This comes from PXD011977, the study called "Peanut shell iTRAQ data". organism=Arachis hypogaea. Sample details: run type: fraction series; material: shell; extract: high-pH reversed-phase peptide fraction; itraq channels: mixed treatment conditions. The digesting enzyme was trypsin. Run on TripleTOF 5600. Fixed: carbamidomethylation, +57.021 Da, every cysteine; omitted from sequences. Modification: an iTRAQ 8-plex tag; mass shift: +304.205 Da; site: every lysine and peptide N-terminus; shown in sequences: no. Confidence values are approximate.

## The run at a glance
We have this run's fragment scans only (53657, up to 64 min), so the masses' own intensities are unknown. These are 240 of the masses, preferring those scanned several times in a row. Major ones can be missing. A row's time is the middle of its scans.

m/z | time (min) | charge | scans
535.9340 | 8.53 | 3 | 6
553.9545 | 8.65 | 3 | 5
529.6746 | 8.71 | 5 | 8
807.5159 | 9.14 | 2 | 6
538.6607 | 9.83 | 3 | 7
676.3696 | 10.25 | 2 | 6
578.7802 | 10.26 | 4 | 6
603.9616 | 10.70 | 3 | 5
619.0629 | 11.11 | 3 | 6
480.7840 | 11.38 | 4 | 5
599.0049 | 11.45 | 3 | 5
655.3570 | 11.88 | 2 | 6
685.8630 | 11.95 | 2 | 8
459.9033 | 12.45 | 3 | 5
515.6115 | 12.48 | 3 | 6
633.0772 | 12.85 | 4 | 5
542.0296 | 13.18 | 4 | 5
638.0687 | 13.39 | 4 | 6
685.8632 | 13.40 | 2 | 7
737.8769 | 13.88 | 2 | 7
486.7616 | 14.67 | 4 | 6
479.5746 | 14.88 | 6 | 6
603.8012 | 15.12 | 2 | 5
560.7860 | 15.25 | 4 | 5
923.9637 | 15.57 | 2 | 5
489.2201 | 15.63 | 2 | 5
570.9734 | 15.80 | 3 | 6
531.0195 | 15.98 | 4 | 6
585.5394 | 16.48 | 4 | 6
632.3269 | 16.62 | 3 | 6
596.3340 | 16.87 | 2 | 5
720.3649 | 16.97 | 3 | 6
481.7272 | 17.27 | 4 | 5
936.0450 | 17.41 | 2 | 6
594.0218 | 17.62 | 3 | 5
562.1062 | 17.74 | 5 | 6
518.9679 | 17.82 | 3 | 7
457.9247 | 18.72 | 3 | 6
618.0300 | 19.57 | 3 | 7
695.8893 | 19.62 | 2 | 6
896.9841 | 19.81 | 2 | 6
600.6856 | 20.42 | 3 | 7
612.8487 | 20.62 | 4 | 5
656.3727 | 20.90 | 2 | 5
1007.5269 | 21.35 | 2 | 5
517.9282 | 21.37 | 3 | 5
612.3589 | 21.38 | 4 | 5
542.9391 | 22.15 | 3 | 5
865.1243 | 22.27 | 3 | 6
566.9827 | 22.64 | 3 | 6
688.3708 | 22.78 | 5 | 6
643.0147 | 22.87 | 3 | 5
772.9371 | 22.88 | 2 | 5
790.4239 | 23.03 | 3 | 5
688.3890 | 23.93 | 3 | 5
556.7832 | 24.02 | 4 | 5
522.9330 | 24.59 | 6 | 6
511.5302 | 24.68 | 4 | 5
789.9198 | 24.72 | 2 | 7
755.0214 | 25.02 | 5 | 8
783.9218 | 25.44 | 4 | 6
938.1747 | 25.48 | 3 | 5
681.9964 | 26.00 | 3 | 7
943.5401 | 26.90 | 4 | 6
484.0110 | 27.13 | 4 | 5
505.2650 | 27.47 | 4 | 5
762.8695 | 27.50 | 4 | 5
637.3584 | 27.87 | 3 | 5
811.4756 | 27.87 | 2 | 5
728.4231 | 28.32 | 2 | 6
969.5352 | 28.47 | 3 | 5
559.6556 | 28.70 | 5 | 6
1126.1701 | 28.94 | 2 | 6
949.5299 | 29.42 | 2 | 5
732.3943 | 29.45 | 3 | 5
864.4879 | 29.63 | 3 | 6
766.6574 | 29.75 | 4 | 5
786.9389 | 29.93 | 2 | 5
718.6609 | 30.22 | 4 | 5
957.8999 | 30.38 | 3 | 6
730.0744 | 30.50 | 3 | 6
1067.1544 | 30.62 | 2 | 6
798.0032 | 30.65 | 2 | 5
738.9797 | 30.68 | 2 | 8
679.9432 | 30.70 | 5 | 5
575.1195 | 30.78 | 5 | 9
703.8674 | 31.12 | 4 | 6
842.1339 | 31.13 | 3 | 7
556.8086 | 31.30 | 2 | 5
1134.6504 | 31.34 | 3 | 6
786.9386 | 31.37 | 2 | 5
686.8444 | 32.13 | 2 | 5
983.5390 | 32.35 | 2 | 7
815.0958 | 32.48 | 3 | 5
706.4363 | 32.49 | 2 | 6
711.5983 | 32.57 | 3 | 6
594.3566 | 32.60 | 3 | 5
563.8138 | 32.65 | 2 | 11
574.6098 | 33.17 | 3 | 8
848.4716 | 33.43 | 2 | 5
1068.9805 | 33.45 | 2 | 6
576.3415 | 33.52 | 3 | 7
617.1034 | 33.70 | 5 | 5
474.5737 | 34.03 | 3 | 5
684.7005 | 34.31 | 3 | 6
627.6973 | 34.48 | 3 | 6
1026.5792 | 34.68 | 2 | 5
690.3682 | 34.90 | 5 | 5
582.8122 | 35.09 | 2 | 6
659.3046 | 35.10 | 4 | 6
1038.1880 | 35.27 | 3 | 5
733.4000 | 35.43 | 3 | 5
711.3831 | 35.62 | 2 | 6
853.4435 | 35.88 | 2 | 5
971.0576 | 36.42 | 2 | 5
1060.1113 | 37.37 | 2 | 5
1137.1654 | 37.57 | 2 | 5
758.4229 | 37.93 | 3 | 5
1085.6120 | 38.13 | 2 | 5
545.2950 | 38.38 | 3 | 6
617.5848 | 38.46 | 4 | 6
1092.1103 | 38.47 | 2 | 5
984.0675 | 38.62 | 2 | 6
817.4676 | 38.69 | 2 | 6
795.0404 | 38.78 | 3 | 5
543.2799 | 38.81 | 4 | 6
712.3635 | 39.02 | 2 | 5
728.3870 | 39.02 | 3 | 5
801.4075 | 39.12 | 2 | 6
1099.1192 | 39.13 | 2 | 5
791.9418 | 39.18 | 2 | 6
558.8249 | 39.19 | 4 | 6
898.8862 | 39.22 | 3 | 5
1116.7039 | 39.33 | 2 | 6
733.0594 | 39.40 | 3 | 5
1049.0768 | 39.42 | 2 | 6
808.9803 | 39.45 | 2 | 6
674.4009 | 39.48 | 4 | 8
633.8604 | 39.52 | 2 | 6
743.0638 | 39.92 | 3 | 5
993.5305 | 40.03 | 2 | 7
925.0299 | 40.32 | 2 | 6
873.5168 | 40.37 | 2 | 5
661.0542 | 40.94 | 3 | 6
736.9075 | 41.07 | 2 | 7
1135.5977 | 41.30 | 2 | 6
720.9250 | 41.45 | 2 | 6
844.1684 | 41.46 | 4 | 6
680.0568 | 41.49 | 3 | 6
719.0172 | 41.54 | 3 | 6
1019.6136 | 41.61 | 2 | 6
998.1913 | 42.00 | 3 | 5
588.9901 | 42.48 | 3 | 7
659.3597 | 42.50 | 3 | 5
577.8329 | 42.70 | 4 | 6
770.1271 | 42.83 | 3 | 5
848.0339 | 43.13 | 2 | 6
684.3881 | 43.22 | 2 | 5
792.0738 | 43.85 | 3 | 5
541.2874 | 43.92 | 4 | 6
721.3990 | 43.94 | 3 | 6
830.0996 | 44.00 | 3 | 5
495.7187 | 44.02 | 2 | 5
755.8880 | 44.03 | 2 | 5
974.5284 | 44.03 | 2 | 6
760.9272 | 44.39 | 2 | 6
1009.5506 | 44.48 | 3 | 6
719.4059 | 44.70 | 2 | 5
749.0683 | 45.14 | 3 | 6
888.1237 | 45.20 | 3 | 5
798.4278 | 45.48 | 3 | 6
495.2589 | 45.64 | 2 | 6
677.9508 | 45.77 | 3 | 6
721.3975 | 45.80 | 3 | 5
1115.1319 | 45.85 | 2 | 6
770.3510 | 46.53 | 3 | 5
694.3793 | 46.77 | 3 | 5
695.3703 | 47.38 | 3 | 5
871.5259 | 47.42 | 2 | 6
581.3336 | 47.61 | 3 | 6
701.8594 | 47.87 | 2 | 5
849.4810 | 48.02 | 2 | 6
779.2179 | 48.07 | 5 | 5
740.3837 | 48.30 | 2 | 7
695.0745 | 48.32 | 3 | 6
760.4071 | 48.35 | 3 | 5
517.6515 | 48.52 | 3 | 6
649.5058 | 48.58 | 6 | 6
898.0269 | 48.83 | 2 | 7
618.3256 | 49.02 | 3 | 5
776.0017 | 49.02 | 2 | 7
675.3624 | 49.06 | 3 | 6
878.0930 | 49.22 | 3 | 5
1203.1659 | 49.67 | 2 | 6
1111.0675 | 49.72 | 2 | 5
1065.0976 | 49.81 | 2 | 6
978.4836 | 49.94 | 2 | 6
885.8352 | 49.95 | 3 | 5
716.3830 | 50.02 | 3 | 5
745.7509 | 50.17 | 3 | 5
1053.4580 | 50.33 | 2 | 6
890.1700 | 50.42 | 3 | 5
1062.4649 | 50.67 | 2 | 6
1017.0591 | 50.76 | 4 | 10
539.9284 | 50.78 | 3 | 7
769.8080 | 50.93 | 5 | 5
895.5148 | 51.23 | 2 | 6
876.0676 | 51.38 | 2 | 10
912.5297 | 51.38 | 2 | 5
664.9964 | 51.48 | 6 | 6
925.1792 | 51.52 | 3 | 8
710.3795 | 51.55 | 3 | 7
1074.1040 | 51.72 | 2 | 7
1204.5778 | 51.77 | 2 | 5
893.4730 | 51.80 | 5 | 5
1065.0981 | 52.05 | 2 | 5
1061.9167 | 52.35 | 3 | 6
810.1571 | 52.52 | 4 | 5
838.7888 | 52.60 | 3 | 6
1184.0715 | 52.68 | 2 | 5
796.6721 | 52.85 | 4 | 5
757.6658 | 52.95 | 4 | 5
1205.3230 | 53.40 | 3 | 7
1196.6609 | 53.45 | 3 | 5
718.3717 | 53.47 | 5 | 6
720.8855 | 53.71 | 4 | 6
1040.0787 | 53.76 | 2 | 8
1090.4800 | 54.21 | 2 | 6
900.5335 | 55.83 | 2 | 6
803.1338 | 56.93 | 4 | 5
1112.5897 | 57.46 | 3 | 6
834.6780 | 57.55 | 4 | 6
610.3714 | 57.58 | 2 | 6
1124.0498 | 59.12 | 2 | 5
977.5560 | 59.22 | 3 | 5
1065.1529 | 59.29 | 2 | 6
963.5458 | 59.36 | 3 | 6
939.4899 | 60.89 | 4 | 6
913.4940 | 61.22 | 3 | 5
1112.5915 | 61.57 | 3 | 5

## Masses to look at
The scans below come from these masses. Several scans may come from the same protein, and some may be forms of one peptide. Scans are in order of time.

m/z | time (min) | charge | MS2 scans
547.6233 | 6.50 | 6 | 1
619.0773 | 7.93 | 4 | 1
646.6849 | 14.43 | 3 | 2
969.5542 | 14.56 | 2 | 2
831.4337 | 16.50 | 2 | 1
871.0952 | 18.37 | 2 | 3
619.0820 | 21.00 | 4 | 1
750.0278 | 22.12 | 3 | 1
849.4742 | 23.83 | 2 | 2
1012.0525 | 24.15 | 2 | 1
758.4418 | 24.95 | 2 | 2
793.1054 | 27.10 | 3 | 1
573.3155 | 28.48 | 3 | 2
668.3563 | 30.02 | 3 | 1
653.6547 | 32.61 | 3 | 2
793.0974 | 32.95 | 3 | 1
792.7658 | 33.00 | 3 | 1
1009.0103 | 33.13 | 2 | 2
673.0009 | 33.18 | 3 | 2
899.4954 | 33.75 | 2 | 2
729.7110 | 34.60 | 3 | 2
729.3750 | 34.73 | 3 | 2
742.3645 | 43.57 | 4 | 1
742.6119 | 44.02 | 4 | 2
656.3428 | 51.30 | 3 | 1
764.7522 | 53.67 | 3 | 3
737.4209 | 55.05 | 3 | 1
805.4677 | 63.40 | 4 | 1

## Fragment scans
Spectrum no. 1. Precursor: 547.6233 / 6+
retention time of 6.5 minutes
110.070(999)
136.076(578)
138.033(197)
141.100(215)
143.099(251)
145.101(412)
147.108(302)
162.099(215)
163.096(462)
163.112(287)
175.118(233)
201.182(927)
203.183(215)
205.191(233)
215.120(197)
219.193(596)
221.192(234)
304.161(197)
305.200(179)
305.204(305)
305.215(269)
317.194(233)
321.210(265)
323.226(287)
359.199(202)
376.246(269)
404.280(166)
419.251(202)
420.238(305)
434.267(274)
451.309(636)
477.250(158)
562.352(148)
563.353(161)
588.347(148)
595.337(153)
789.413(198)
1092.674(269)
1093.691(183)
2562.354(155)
Peptide matches: {"VASASIQDLFNM[Oxidation]QATCKVFLDAAR": "60%"}
Protein: At2g35280-like TPR domain-containing protein (Ahy_B08g089817, A0A444XYX3), if the peptide is right
Annotation: 175.12 is y1, 317.19 is y3, 404.28 is b1, 562.35 is b3, 305.22 is whole tag

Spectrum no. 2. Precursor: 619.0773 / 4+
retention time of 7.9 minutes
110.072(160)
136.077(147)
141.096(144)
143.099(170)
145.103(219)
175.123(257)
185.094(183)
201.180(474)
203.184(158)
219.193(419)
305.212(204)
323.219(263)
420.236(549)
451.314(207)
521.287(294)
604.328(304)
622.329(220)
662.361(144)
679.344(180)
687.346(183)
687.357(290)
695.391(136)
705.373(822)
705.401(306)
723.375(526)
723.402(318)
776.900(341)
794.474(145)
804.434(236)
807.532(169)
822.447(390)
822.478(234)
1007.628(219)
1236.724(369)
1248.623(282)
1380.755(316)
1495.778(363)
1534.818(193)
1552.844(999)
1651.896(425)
Peptide matches: {"DTTTVVGDGSTQEAVTKR": "99%"}
Protein: a variant or close relative of RuBisCO large subunit-binding protein subunit beta (Ahy_B08g091738, A0A444Y2P1)
Annotation: 807.53 is y4, 1007.63 is y6, 1236.72 is y8, 1380.76 is y10, 1495.78 is y11, 1552.84 is y12, 776.90 is y12^2+, 1651.90 is y13, 420.24 is b1, 521.29 is b2, 622.33 is b3, 723.38 is b4, 822.45 is b5, 1534.82 is y12-18, 604.33 is b3-18, 705.37 is b4-18, 804.43 is b5-18, 305.21 is whole tag

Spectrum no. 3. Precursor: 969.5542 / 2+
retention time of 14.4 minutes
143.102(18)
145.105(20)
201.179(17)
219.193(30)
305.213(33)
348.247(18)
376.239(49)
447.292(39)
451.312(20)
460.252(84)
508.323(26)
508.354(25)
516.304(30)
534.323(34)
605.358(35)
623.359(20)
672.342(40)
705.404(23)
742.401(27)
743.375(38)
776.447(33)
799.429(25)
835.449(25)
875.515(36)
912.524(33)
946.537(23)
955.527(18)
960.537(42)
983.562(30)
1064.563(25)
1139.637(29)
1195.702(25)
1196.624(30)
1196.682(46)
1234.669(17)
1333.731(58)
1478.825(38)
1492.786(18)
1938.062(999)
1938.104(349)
Peptide matches: {"AASAHGLALVAPDTSPR": "99%"}
Protein: S-formylglutathione hydrolase (Ahy_A06g026813, A0A445CLS5)
Annotation: 460.25 is y4, 672.34 is y6, 743.38 is y7, 955.53 is y9, 1139.64 is y11, 1196.68 is y12, 1333.73 is y13, 447.29 is b2, 534.32 is b3, 605.36 is b4, 742.40 is b5, 799.43 is b6, 912.52 is b7, 983.56 is b8, 1195.70 is b10, 1478.83 is b13, 516.30 is b3-18, 960.54 is precursor-18^2+, 305.21 is whole tag

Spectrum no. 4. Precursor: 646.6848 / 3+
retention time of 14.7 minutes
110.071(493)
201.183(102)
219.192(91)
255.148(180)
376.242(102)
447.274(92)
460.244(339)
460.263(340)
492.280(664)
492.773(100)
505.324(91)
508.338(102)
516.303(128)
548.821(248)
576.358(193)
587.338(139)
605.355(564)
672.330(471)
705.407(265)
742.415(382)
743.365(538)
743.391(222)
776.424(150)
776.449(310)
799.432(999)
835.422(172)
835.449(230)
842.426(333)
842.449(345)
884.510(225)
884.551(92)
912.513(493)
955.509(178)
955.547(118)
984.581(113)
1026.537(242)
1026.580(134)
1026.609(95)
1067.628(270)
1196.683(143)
The same neutral mass as scan 3, at another charge and at about the same time. Recurring here: scan 3's b5, b6, b7, y4, y6, y7, y9 and y12.
Peptide matches: {"AASAHGLALVAPDTSPR": "99%"}
Protein: S-formylglutathione hydrolase (Ahy_A06g026813, A0A445CLS5)
Annotation: 460.24 is y4, 672.33 is y6, 743.37 is y7, 842.43 is y8, 955.51 is y9, 1026.54 is y10, 1196.68 is y12, 376.24 is b1, 605.36 is b4, 742.42 is b5, 799.43 is b6, 912.51 is b7, 492.28 is b8^2+, 548.82 is b9^2+, 255.15 is y2-17, 516.30 is b3-18, 587.34 is b4-18, 110.07 is imm(H)

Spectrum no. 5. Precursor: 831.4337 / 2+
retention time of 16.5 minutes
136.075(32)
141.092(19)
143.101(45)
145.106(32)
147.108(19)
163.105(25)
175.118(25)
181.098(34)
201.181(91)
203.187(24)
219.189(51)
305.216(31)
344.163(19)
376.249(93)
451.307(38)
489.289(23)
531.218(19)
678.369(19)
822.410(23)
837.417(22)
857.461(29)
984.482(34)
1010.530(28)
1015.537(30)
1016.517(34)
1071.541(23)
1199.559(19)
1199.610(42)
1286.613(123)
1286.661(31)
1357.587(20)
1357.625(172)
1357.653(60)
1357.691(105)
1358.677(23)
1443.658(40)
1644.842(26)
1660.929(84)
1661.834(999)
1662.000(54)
Peptide matches: {"ASGASFNAYGLSGR": "99%"}
Protein: Protein EXORDIUM-like (Ahy_B03g062233, A0A444ZTG2)
Annotation: 175.12 is y1, 837.42 is y8, 984.48 is y9, 1199.56 is y12, 1286.61 is y13, 376.25 is b1, 678.37 is b5, 1010.53 is b8, 822.41 is precursor-18^2+, 136.08 is imm(Y)

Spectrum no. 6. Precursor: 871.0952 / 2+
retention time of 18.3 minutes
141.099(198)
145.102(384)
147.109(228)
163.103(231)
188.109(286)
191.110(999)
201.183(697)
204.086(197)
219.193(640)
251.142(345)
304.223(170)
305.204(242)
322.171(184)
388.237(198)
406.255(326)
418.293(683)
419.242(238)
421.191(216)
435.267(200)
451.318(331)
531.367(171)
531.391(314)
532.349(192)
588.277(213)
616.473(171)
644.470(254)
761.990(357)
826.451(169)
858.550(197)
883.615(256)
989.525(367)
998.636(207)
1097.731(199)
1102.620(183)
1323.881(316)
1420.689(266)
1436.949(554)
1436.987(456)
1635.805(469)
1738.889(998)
Peptide matches: {"LLLVDKK": "99%"}
Protein: RuBisCO large subunit-binding protein subunit beta (Ahy_B08g091738, A0A444Y2P1)
Annotation: 451.32 is y1, 883.62 is y2, 998.64 is y3, 1097.73 is y4, 1323.88 is y6, 418.29 is b1, 531.39 is b2, 644.47 is b3, 858.55 is b5, 616.47 is a3

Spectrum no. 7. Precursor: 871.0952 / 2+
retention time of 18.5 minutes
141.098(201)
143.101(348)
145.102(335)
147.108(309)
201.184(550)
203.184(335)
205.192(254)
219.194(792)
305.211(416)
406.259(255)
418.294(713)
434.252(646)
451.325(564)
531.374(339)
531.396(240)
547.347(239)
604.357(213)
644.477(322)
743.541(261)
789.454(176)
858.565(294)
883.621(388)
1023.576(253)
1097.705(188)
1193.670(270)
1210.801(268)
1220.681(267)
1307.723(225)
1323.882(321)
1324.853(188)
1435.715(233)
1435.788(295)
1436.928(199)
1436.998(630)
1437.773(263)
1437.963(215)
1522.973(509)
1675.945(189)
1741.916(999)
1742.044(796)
Same precursor as scan 6 and at about the same time. Recurring here: scan 6's b1, b3, b5, y1, y2 and y6.
Peptide matches: {"LLLVDKK": "99%"}
Protein: RuBisCO large subunit-binding protein subunit beta (Ahy_B08g091738, A0A444Y2P1)
Annotation: 451.33 is y1, 883.62 is y2, 1097.71 is y4, 1210.80 is y5, 1323.88 is y6, 418.29 is b1, 531.37 is b2, 644.48 is b3, 743.54 is b4, 858.57 is b5

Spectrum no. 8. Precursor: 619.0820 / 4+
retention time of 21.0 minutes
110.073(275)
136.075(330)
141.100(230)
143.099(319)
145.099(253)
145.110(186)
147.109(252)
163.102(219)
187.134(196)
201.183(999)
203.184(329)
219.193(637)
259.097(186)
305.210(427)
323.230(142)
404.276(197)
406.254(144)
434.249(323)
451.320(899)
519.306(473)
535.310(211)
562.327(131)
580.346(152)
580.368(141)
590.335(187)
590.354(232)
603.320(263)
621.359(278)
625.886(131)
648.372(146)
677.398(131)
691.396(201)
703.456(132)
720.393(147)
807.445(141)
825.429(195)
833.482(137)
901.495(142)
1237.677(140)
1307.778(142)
Peptide matches: {"VDAIKDGLDNDEEK": "99%"}
Protein: RuBisCO large subunit-binding protein subunit beta (Ahy_B08g091738, A0A444Y2P1)
Annotation: 451.32 is y1, 580.37 is y2, 404.28 is b1, 519.31 is b2, 590.35 is b3, 625.89 is b6^2+, 1307.78 is b7, 691.40 is y3-18

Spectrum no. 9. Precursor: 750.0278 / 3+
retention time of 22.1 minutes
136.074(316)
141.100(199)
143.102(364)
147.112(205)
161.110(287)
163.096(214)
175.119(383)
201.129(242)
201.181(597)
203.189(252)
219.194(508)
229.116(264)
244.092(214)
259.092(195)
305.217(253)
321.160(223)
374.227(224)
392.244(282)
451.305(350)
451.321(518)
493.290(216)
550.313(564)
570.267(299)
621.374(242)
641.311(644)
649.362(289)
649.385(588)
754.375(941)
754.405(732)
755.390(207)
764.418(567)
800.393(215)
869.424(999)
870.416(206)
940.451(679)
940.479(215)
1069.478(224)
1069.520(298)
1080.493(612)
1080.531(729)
Peptide matches: {"STGVDGSGDVEAN[Deamidated]LATMYR": "98%"}
Protein: Tyrosinase copper-binding domain-containing protein (Ahy_A03g010959, A0A445DP80)
Annotation: 175.12 is y1, 570.27 is y4, 641.31 is y5, 321.16 is y5^2+, 754.41 is y6, 869.42 is y7, 940.45 is y8, 1069.48 is y9, 392.24 is b1, 493.29 is b2, 550.31 is b3, 649.39 is b4, 764.42 is b5, 1080.49 is b9, 229.12 is int. VE, 136.07 is imm(Y)

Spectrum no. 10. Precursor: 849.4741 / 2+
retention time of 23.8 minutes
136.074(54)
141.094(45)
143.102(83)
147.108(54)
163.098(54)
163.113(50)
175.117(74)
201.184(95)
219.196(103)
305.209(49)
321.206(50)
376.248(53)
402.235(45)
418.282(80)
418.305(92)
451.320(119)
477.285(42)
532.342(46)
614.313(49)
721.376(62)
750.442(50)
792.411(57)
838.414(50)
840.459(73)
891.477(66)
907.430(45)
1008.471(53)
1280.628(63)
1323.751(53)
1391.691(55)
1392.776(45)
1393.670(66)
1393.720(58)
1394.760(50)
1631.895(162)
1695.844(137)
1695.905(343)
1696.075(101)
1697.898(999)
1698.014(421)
Peptide matches: {"LNSIQAYSDINR": "90%"}
Protein: Translation initiation factor eIF2B subunit gamma (Ahy_B03g061727, A0A444ZRN4)
Annotation: 175.12 is y1, 838.41 is y7, 1280.63 is y11, 418.31 is b1, 532.34 is b2, 840.46 is precursor-18^2+, 136.07 is imm(Y)

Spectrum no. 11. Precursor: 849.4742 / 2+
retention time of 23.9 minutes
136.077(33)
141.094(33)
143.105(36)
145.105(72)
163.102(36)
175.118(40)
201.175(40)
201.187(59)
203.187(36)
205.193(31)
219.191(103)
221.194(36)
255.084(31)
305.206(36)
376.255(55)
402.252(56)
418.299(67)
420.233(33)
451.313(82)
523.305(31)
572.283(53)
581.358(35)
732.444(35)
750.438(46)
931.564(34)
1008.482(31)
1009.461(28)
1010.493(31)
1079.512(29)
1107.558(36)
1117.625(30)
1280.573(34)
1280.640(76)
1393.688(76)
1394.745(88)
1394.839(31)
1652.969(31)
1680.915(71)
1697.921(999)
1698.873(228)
The same precursor as scan 10 and at about the same time. Recurring here: scan 10's b1, y1 and y11.
Peptide matches: {"LNSIQAYSDINR": "90%"}
Protein: Translation initiation factor eIF2B subunit gamma (Ahy_B03g061727, A0A444ZRN4)
Annotation: 175.12 is y1, 402.25 is y3, 1280.64 is y11, 418.30 is b1, 732.44 is b4, 931.56 is b6, 1697.92 is precursor, 136.08 is imm(Y)

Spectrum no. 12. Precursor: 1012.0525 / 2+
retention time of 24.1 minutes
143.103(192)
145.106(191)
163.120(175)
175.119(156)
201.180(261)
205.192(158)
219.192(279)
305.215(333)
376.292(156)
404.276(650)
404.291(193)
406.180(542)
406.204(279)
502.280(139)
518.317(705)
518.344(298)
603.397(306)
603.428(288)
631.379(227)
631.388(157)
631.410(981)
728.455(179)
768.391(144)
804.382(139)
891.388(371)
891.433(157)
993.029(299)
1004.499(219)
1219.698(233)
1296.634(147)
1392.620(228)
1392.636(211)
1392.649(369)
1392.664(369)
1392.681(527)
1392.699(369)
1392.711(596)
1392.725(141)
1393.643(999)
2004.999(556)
Peptide matches: {"VNIPYQISPSVDCAR": "99%"}
Protein: Non-specific lipid-transfer protein (Ahy_B04g071450, A0A444ZKS5)
Annotation: 175.12 is y1, 406.18 is y3, 804.38 is y7, 891.39 is y8, 1004.50 is y9, 1392.66 is y12, 404.28 is b1, 518.32 is b2, 631.41 is b3, 728.46 is b4, 1219.70 is b8, 376.29 is a1

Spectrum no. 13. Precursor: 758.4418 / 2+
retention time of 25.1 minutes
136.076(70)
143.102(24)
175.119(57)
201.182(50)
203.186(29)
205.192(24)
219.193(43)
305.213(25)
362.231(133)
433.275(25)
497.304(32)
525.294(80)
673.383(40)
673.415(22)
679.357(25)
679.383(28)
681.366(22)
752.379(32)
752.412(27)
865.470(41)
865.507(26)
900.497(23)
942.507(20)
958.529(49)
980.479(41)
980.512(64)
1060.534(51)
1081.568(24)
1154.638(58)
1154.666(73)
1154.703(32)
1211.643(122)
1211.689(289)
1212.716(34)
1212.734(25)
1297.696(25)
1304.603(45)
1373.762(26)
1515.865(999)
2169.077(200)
Peptide matches: {"GPVGVEGLLTNR": "90%"}
Protein: Uncharacterized protein (Ahy_B02g060824, A0A445AJK4)
Annotation: 175.12 is y1, 958.53 is y9, 1154.67 is y11, 362.23 is b1, 900.50 is b7, 305.21 is whole tag

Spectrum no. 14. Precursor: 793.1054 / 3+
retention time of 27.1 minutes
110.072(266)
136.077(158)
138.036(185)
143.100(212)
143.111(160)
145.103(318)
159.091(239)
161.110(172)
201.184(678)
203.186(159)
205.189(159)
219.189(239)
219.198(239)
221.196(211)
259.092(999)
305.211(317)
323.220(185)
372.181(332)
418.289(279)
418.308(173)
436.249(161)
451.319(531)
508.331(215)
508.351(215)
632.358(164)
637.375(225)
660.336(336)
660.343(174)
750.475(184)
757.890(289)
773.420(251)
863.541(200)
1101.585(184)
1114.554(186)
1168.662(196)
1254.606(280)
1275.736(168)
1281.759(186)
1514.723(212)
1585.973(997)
Peptide matches: {"ICYVLYPGDELIEGK": "90%"}
Protein: Alpha-1,4 glucan phosphorylase (Ahy_B03g062503, A0A444ZUG6)
Annotation: 451.32 is y1, 508.33 is y2, 637.38 is y3, 750.48 is y4, 863.54 is y5, 418.29 is b1, 1514.72 is b10, 136.08 is imm(Y), 305.21 is whole tag

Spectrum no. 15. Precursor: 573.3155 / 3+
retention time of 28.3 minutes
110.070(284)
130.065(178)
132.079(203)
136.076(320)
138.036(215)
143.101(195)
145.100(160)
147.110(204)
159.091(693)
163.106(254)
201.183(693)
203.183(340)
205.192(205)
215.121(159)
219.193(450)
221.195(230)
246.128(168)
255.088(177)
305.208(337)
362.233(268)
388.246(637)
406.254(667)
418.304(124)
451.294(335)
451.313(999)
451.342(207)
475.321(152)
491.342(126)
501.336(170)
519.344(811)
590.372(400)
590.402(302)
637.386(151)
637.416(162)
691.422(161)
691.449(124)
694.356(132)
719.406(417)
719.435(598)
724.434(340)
Peptide matches: {"TLAEFQSWK": "99%"}
Protein: Protein SIEVE ELEMENT OCCLUSION B (Ahy_B09g097958, A0A444XQ91)
Annotation: 451.31 is y1, 637.39 is y2, 724.43 is y3, 406.25 is b1, 519.34 is b2, 590.37 is b3, 719.44 is b4, 501.34 is b2-18, 491.34 is a2, 691.42 is a4, 159.09 is imm(W), 305.21 is whole tag

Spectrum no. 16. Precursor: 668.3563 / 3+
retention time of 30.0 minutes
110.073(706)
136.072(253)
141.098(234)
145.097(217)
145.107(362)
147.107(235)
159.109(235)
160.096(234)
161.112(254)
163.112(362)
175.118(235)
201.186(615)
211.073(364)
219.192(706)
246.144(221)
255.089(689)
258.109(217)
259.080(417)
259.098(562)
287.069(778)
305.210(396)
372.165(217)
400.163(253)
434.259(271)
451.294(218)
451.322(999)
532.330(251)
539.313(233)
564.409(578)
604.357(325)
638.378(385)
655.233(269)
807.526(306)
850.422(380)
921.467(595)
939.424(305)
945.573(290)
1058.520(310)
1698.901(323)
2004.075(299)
Peptide matches: {"ADLMDAHLYAFK": "90%"}
Protein: Translation initiation factor eIF2B subunit gamma (Ahy_B03g061727, A0A444ZRN4)
Annotation: 451.32 is y1, 945.57 is y5, 604.36 is b3, 850.42 is b5, 921.47 is b6, 1058.52 is b7, 110.07 is imm(H), 305.21 is whole tag

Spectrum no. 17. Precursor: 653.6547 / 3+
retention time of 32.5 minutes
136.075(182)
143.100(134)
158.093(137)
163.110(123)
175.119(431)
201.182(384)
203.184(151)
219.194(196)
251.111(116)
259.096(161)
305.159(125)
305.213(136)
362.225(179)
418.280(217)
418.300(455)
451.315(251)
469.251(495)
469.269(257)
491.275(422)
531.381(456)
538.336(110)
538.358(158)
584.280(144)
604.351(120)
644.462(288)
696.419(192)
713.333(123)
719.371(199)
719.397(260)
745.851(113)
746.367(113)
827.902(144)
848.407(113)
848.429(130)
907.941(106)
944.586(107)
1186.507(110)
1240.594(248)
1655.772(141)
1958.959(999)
Peptide matches: {"GELDELEREDFFR": "99%"}
Protein: V-type proton ATPase subunit D (Ahy_B09g094632, A0A444XBS7)
Annotation: 175.12 is y1, 469.25 is y3, 584.28 is y4, 713.33 is y5, 1240.59 is y9, 491.28 is b2, 604.35 is b3, 719.40 is b4, 848.43 is b5, 158.09 is y1-17, 305.16 is y2-17, 305.21 is whole tag

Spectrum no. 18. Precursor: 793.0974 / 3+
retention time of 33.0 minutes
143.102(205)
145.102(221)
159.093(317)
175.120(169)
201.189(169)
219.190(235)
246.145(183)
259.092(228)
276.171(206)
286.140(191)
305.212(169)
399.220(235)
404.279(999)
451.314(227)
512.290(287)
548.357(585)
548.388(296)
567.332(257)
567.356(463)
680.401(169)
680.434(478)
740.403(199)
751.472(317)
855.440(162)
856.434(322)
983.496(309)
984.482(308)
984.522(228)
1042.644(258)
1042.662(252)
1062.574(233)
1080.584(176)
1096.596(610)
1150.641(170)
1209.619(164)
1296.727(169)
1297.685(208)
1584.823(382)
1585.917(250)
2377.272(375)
Peptide matches: {"VYIANNTSLIQDEVLSHR selected as M+1": "55%", "VYIANN[Deamidated]TSLIQDEVLSHR": "15%", "VYIANNTSLIQ[Deamidated]DEVLSHR": "10%", "VYIAN[Deamidated]NTSLIQDEVLSHR": "10%"}
A deamidated peptide is hard to tell from a heavier isotope of the unmodified one.
Protein: DNA-directed RNA polymerases I and III subunit RPAC1 (Ahy_B09g096217, A0A444XJ82)
Annotation for the first candidate: 175.12 is y1, 512.29 is y4, 740.40 is y6, 855.44 is y7, 983.50 is y8, 1096.60 is y9, 404.28 is b1, 567.36 is b2, 680.43 is b3, 751.47 is b4, 1080.58 is b7, 1062.57 is b7-18, 305.21 is whole tag

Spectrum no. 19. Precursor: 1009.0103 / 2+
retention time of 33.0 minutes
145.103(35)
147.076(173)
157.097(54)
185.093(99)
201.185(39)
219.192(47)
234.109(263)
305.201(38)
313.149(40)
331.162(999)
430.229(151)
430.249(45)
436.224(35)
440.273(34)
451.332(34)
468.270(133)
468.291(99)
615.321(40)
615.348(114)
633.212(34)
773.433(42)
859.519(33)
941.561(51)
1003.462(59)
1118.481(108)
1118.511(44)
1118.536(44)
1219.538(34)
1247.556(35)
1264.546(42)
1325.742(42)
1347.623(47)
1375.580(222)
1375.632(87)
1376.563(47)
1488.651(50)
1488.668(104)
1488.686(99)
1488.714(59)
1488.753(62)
Peptide matches: {"YFGTDDDEQLVVPSQ": "99%"}
Protein: uridine/cytidine kinase (Ahy_B01g052006, A0A445ANH8)
Annotation: 147.08 is y1, 234.11 is y2, 331.16 is y3, 430.23 is y4, 468.27 is b1, 615.35 is b2, 1003.46 is b6, 1118.48 is b7, 1247.56 is b8, 1375.58 is b9, 1488.69 is b10, 313.15 is y3-18, 440.27 is a1, 1219.54 is a8, 157.10 is int. PS-28, 185.09 is int. PS

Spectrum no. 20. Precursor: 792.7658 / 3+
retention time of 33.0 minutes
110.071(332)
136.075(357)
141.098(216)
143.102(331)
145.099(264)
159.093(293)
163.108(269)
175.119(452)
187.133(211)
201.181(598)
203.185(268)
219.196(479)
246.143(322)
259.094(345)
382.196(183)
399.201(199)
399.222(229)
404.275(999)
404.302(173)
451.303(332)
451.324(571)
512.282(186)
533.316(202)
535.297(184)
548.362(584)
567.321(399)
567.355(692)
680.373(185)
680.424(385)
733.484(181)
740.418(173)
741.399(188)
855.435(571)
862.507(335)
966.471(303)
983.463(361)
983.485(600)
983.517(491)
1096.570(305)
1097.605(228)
Peptide matches: {"VYIANNTSLIQDEVLSHR": "90%"}
Protein: DNA-directed RNA polymerases I and III subunit RPAC1 (Ahy_B09g096217, A0A444XJ82)
Annotation: 175.12 is y1, 740.42 is y6, 855.44 is y7, 983.49 is y8, 1096.57 is y9, 404.28 is b1, 567.36 is b2, 680.42 is b3, 966.47 is y8-17, 110.07 is imm(H), 136.08 is imm(Y)

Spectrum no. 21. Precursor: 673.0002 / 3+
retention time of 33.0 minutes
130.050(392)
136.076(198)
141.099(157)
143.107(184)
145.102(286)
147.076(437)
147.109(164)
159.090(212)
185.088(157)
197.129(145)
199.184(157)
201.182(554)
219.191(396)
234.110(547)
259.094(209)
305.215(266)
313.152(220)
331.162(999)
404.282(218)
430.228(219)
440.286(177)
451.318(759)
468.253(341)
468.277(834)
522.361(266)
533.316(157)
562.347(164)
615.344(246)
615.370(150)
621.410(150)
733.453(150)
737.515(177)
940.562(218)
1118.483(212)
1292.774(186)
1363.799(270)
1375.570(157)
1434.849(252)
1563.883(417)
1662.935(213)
The same neutral mass as scan 19, in a different charge state and at about the same time. Shared peaks include that scan's b1, b2, b7, b9, y1, y2, y3 and y4.
Peptide matches: {"YFGTDDDEQLVVPSQ": "99%"}
Protein: uridine/cytidine kinase (Ahy_B01g052006, A0A445ANH8)
Annotation: 147.08 is y1, 234.11 is y2, 331.16 is y3, 430.23 is y4, 468.28 is b1, 615.34 is b2, 1118.48 is b7, 1375.57 is b9, 130.05 is y1-17, 313.15 is y3-18, 440.29 is a1, 136.08 is imm(Y), 305.22 is whole tag

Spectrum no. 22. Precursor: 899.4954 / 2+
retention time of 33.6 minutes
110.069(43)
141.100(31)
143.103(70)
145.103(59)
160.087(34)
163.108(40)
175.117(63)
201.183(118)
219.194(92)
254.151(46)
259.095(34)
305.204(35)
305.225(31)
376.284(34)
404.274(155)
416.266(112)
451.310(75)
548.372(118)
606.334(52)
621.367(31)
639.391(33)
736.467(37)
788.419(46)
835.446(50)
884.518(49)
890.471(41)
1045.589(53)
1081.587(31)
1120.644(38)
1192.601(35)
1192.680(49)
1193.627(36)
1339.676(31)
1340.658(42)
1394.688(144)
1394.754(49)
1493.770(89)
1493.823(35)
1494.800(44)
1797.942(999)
Peptide matches: {"VSDFGLSAVSDQIR": "90%"}
Protein: non-specific serine/threonine protein kinase (Ahy_B10g100620, A0A444WX59)
Annotation: 175.12 is y1, 416.27 is y3, 788.42 is y7, 1192.60 is y11, 1394.69 is y13, 404.27 is b1, 606.33 is b3, 1081.59 is b8, 1493.77 is b12-17, 376.28 is a1, 890.47 is precursor-18^2+, 1797.94 is precursor

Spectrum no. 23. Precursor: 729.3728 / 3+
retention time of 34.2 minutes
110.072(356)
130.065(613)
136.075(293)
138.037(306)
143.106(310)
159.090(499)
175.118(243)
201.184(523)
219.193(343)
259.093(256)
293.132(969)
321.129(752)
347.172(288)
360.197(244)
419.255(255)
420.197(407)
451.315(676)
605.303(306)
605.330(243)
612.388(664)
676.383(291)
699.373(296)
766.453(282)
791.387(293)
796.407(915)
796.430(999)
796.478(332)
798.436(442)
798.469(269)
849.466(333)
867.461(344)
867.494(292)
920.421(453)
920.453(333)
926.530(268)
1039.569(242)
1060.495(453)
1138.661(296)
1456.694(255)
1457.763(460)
Peptide matches: {"NGQWEWTLAPGVSPSPR": "90%"}
Protein: Serine/threonine-protein phosphatase (Ahy_A02g006024, A0A445E8Z0)
Annotation: 175.12 is y1, 699.37 is y7, 796.43 is y8, 867.46 is y9, 419.26 is b1, 849.47 is y9-18, 159.09 is imm(W)

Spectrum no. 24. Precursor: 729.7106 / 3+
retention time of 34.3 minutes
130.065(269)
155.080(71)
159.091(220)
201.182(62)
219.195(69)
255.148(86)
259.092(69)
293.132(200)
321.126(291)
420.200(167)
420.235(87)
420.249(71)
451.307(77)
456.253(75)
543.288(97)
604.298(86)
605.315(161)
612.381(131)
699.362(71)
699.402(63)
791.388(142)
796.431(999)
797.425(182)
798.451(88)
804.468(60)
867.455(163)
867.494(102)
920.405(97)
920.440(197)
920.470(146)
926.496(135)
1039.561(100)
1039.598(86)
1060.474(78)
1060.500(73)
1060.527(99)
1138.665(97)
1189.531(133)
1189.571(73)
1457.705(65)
Relative to scan 23, this peptide measures about 1.01 Da heavier. The peaks in common include that scan's y7, y8 and y9.
Peptide matches: {"N[Deamidated]GQWEWTLAPGVSPSPR": "99%"}
Protein: Serine/threonine-protein phosphatase (Ahy_A02g006024, A0A445E8Z0)
Annotation: 456.25 is y4, 543.29 is y5, 699.36 is y7, 796.43 is y8, 867.46 is y9, 420.24 is b1, 605.32 is b3, 791.39 is b4, 920.44 is b5, 255.15 is y2-17, 1189.57 is b7-18, 155.08 is int. PG, 159.09 is imm(W)

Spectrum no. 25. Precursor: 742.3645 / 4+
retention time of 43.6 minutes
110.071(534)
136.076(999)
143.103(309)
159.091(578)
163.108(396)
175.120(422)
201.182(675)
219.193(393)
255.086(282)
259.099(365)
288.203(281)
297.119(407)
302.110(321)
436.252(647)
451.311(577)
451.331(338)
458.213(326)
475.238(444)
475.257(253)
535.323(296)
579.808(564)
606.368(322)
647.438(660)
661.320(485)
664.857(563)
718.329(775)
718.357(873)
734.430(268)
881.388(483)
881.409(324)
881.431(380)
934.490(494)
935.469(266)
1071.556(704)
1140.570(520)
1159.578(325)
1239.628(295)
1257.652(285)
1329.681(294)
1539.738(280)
Peptide matches: {"MVAAGAEHSVAITEDGELYGWGWGR": "99%"}
Protein: RCC1-like domain-containing protein (Ahy_A08g040969, A0A445C178)
Annotation: 175.12 is y1, 475.24 is y4, 661.32 is y5, 718.33 is y6, 881.41 is y7, 436.25 is b1, 535.32 is b2, 606.37 is b3, 734.43 is b5, 934.49 is b7, 1071.56 is b8, 579.81 is b9^2+, 1257.65 is b10, 664.86 is b11^2+, 458.21 is y4-17, 1140.57 is b9-18, 1239.63 is b10-18, 110.07 is imm(H), 136.08 is imm(Y), 159.09 is imm(W)

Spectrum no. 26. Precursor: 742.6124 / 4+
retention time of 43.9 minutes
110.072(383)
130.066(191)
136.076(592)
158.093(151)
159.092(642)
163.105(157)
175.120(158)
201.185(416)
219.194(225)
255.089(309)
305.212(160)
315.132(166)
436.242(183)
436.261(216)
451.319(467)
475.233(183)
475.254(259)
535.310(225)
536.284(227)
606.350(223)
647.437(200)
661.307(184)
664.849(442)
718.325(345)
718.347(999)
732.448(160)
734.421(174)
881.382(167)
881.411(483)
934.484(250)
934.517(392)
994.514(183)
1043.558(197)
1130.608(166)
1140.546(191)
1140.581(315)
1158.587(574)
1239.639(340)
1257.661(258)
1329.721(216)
Peptide matches: {"MVAAGAEHSVAITEDGELYGWGWGR selected as M+1": "99%"}
Protein: RCC1-like domain-containing protein (Ahy_A08g040969, A0A445C178)
Annotation: 175.12 is y1, 475.23 is y4, 661.31 is y5, 718.35 is y6, 881.41 is y7, 436.26 is b1, 606.35 is b3, 734.42 is b5, 934.48 is b7, 536.28 is b8^2+, 1158.59 is b9, 1257.66 is b10, 664.85 is b11^2+, 158.09 is y1-17, 1140.58 is b9-18, 1239.64 is b10-18, 110.07 is imm(H), 136.08 is imm(Y), 159.09 is imm(W), 305.21 is whole tag

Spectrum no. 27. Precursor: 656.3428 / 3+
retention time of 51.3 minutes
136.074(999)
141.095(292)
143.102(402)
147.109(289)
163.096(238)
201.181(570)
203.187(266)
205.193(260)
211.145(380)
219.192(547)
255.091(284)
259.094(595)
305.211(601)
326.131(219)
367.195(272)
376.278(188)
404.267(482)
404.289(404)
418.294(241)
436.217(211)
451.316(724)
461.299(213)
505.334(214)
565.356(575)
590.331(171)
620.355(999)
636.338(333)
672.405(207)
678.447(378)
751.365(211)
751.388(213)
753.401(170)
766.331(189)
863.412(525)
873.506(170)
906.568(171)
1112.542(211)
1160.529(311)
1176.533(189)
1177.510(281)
Peptide matches: {"VTDMM[Oxidation]YDLINK": "90%", "VTDM[Oxidation]MYDLINK": "5%"}
These differ only in where the modification sits.
Protein: ACT domain-containing protein (Ahy_B03g068763, A0A445AAT5)
Annotation for the first candidate: 451.32 is y1, 565.36 is y2, 678.45 is y3, 906.57 is y5, 404.29 is b1, 505.33 is b2, 620.36 is b3, 751.39 is b4, 1176.53 is b7, 136.07 is imm(Y), 305.21 is whole tag

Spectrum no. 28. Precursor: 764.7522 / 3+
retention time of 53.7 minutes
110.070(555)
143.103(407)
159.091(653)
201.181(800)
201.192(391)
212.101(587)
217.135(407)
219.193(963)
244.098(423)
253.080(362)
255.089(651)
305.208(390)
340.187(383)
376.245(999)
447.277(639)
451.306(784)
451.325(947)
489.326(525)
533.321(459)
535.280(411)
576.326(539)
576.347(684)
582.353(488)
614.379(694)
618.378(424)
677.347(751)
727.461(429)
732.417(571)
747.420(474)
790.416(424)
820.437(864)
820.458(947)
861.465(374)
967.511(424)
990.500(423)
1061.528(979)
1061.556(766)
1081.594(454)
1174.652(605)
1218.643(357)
Peptide matches: {"AIEENEALFLMLYK": "99%"}
Protein: Nuclear cap-binding protein subunit 1 (Ahy_A06g029507, A0A445CTD5)
Annotation: 451.33 is y1, 614.38 is y2, 727.46 is y3, 376.25 is b1, 489.33 is b2, 618.38 is b3, 747.42 is b4, 861.47 is b5, 990.50 is b6, 1061.53 is b7

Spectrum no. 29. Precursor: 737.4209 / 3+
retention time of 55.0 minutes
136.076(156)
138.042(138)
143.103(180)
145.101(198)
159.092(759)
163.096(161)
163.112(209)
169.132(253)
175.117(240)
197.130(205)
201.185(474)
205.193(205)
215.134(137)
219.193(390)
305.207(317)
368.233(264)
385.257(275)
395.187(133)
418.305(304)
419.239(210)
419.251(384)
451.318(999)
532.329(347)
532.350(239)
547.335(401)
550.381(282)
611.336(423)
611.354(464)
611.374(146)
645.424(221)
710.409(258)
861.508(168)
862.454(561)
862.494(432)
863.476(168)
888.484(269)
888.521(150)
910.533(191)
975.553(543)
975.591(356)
Peptide matches: {"LELSDIPVESLVPEPLR": "99%"}
Protein: ACT domain-containing protein (Ahy_B03g068763, A0A445AAT5)
Annotation: 175.12 is y1, 385.26 is y3, 611.35 is y5, 710.41 is y6, 910.53 is y8, 547.34 is b2, 862.49 is b5, 975.55 is b6, 368.23 is y3-17, 888.48 is y16-17^2+

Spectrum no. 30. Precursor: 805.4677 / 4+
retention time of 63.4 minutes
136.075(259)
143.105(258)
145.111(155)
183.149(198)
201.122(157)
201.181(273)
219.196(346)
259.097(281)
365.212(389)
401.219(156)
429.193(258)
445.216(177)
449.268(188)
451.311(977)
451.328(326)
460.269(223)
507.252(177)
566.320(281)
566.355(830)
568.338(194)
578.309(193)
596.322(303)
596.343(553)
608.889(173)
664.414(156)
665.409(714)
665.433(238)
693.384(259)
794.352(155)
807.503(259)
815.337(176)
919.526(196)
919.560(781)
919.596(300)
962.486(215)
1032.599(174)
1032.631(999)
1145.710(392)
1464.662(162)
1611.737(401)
Peptide matches: {"SGFPILIIAEDIEQEPLATLVVN[Deamidated]K": "75%", "SGFPILIIAEDIEQEPLATLVVNK selected as M+1": "10%"}
A deamidated peptide is hard to tell from a heavier isotope of the unmodified one.
Protein: RuBisCO large subunit-binding protein subunit beta (Ahy_B08g091738, A0A444Y2P1)
Annotation for the first candidate: 451.31 is y1, 566.36 is y2, 665.41 is y3, 449.27 is b2, 596.34 is b3, 693.38 is b4, 919.56 is b6, 1032.63 is b7, 1145.71 is b8, 568.34 is a3, 429.19 is int. IAED

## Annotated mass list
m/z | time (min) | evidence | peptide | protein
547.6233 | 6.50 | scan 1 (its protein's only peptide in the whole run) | VASASIQDLFNM[Oxidation]QATCKVFLDAAR (uncertain) | At2g35280-like TPR domain-containing protein (A0A444XYX3), if the peptide is right (rests on one peptide)
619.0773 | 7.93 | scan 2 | DTTTVVGDGSTQEAVTKR | a variant or close relative of RuBisCO large subunit-binding protein subunit beta (A0A444Y2P1)
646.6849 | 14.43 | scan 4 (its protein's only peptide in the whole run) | AASAHGLALVAPDTSPR | S-formylglutathione hydrolase (A0A445CLS5) (rests on one peptide)
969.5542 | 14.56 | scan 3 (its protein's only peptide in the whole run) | AASAHGLALVAPDTSPR | S-formylglutathione hydrolase (A0A445CLS5) (rests on one peptide)
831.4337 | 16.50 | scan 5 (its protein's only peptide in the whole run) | ASGASFNAYGLSGR | Protein EXORDIUM-like (A0A444ZTG2) (rests on one peptide)
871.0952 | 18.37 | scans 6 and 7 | LLLVDKK | RuBisCO large subunit-binding protein subunit beta (A0A444Y2P1)
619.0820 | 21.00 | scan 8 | VDAIKDGLDNDEEK | RuBisCO large subunit-binding protein subunit beta (A0A444Y2P1)
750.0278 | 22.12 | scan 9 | STGVDGSGDVEAN[Deamidated]LATMYR | Tyrosinase copper-binding domain-containing protein (A0A445DP80)
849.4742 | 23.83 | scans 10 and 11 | LNSIQAYSDINR | Translation initiation factor eIF2B subunit gamma (A0A444ZRN4)
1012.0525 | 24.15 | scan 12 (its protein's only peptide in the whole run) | VNIPYQISPSVDCAR | Non-specific lipid-transfer protein (A0A444ZKS5) (rests on one peptide)
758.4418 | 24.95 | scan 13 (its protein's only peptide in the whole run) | GPVGVEGLLTNR | Uncharacterized protein (A0A445AJK4) (rests on one peptide)
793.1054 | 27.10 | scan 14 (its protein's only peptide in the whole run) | ICYVLYPGDELIEGK | Alpha-1,4 glucan phosphorylase (A0A444ZUG6) (rests on one peptide)
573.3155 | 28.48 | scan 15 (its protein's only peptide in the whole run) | TLAEFQSWK | Protein SIEVE ELEMENT OCCLUSION B (A0A444XQ91) (rests on one peptide)
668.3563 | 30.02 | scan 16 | ADLMDAHLYAFK | Translation initiation factor eIF2B subunit gamma (A0A444ZRN4)
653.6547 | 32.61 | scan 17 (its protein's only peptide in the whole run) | GELDELEREDFFR | V-type proton ATPase subunit D (A0A444XBS7) (rests on one peptide)
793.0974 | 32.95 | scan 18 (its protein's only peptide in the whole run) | VYIANNTSLIQDEVLSHR selected as M+1 (uncertain) | DNA-directed RNA polymerases I and III subunit RPAC1 (A0A444XJ82) (rests on one peptide)
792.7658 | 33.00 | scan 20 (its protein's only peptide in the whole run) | VYIANNTSLIQDEVLSHR | DNA-directed RNA polymerases I and III subunit RPAC1 (A0A444XJ82) (rests on one peptide)
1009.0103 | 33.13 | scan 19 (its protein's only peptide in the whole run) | YFGTDDDEQLVVPSQ | uridine/cytidine kinase (A0A445ANH8) (rests on one peptide)
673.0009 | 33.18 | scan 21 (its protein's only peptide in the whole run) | YFGTDDDEQLVVPSQ | uridine/cytidine kinase (A0A445ANH8) (rests on one peptide)
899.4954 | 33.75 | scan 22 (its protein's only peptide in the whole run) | VSDFGLSAVSDQIR | non-specific serine/threonine protein kinase (A0A444WX59) (rests on one peptide)
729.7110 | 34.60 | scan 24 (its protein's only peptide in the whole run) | N[Deamidated]GQWEWTLAPGVSPSPR | Serine/threonine-protein phosphatase (A0A445E8Z0) (rests on one peptide)
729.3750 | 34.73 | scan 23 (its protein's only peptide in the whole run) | NGQWEWTLAPGVSPSPR | Serine/threonine-protein phosphatase (A0A445E8Z0) (rests on one peptide)
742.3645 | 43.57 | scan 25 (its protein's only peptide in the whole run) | MVAAGAEHSVAITEDGELYGWGWGR | RCC1-like domain-containing protein (A0A445C178) (rests on one peptide)
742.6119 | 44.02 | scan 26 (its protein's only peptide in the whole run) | MVAAGAEHSVAITEDGELYGWGWGR selected as M+1 | RCC1-like domain-containing protein (A0A445C178) (rests on one peptide)
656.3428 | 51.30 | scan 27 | VTDMM[Oxidation]YDLINK (site uncertain) | ACT domain-containing protein (A0A445AAT5)
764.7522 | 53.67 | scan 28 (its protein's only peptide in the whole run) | AIEENEALFLMLYK | Nuclear cap-binding protein subunit 1 (A0A445CTD5) (rests on one peptide)
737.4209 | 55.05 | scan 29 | LELSDIPVESLVPEPLR | ACT domain-containing protein (A0A445AAT5)
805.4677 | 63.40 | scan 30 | SGFPILIIAEDIEQEPLATLVVN[Deamidated]K (uncertain) | RuBisCO large subunit-binding protein subunit beta (A0A444Y2P1)

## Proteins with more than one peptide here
- Scans 2, 6, 7, 8 and 30: 4 peptides of RuBisCO large subunit-binding protein subunit beta (Ahy_B08g091738, A0A444Y2P1) or of its close relatives.
- Scans 10, 11 and 16: 2 peptides of Translation initiation factor eIF2B subunit gamma (Ahy_B03g061727, A0A444ZRN4). These scans cover residues 243-254 and 358-369 of its 496 residues.
- Scans 27 and 29: 2 peptides of ACT domain-containing protein (Ahy_B03g068763, A0A445AAT5). These scans cover residues 132-142 and 804-820 of its 932 residues.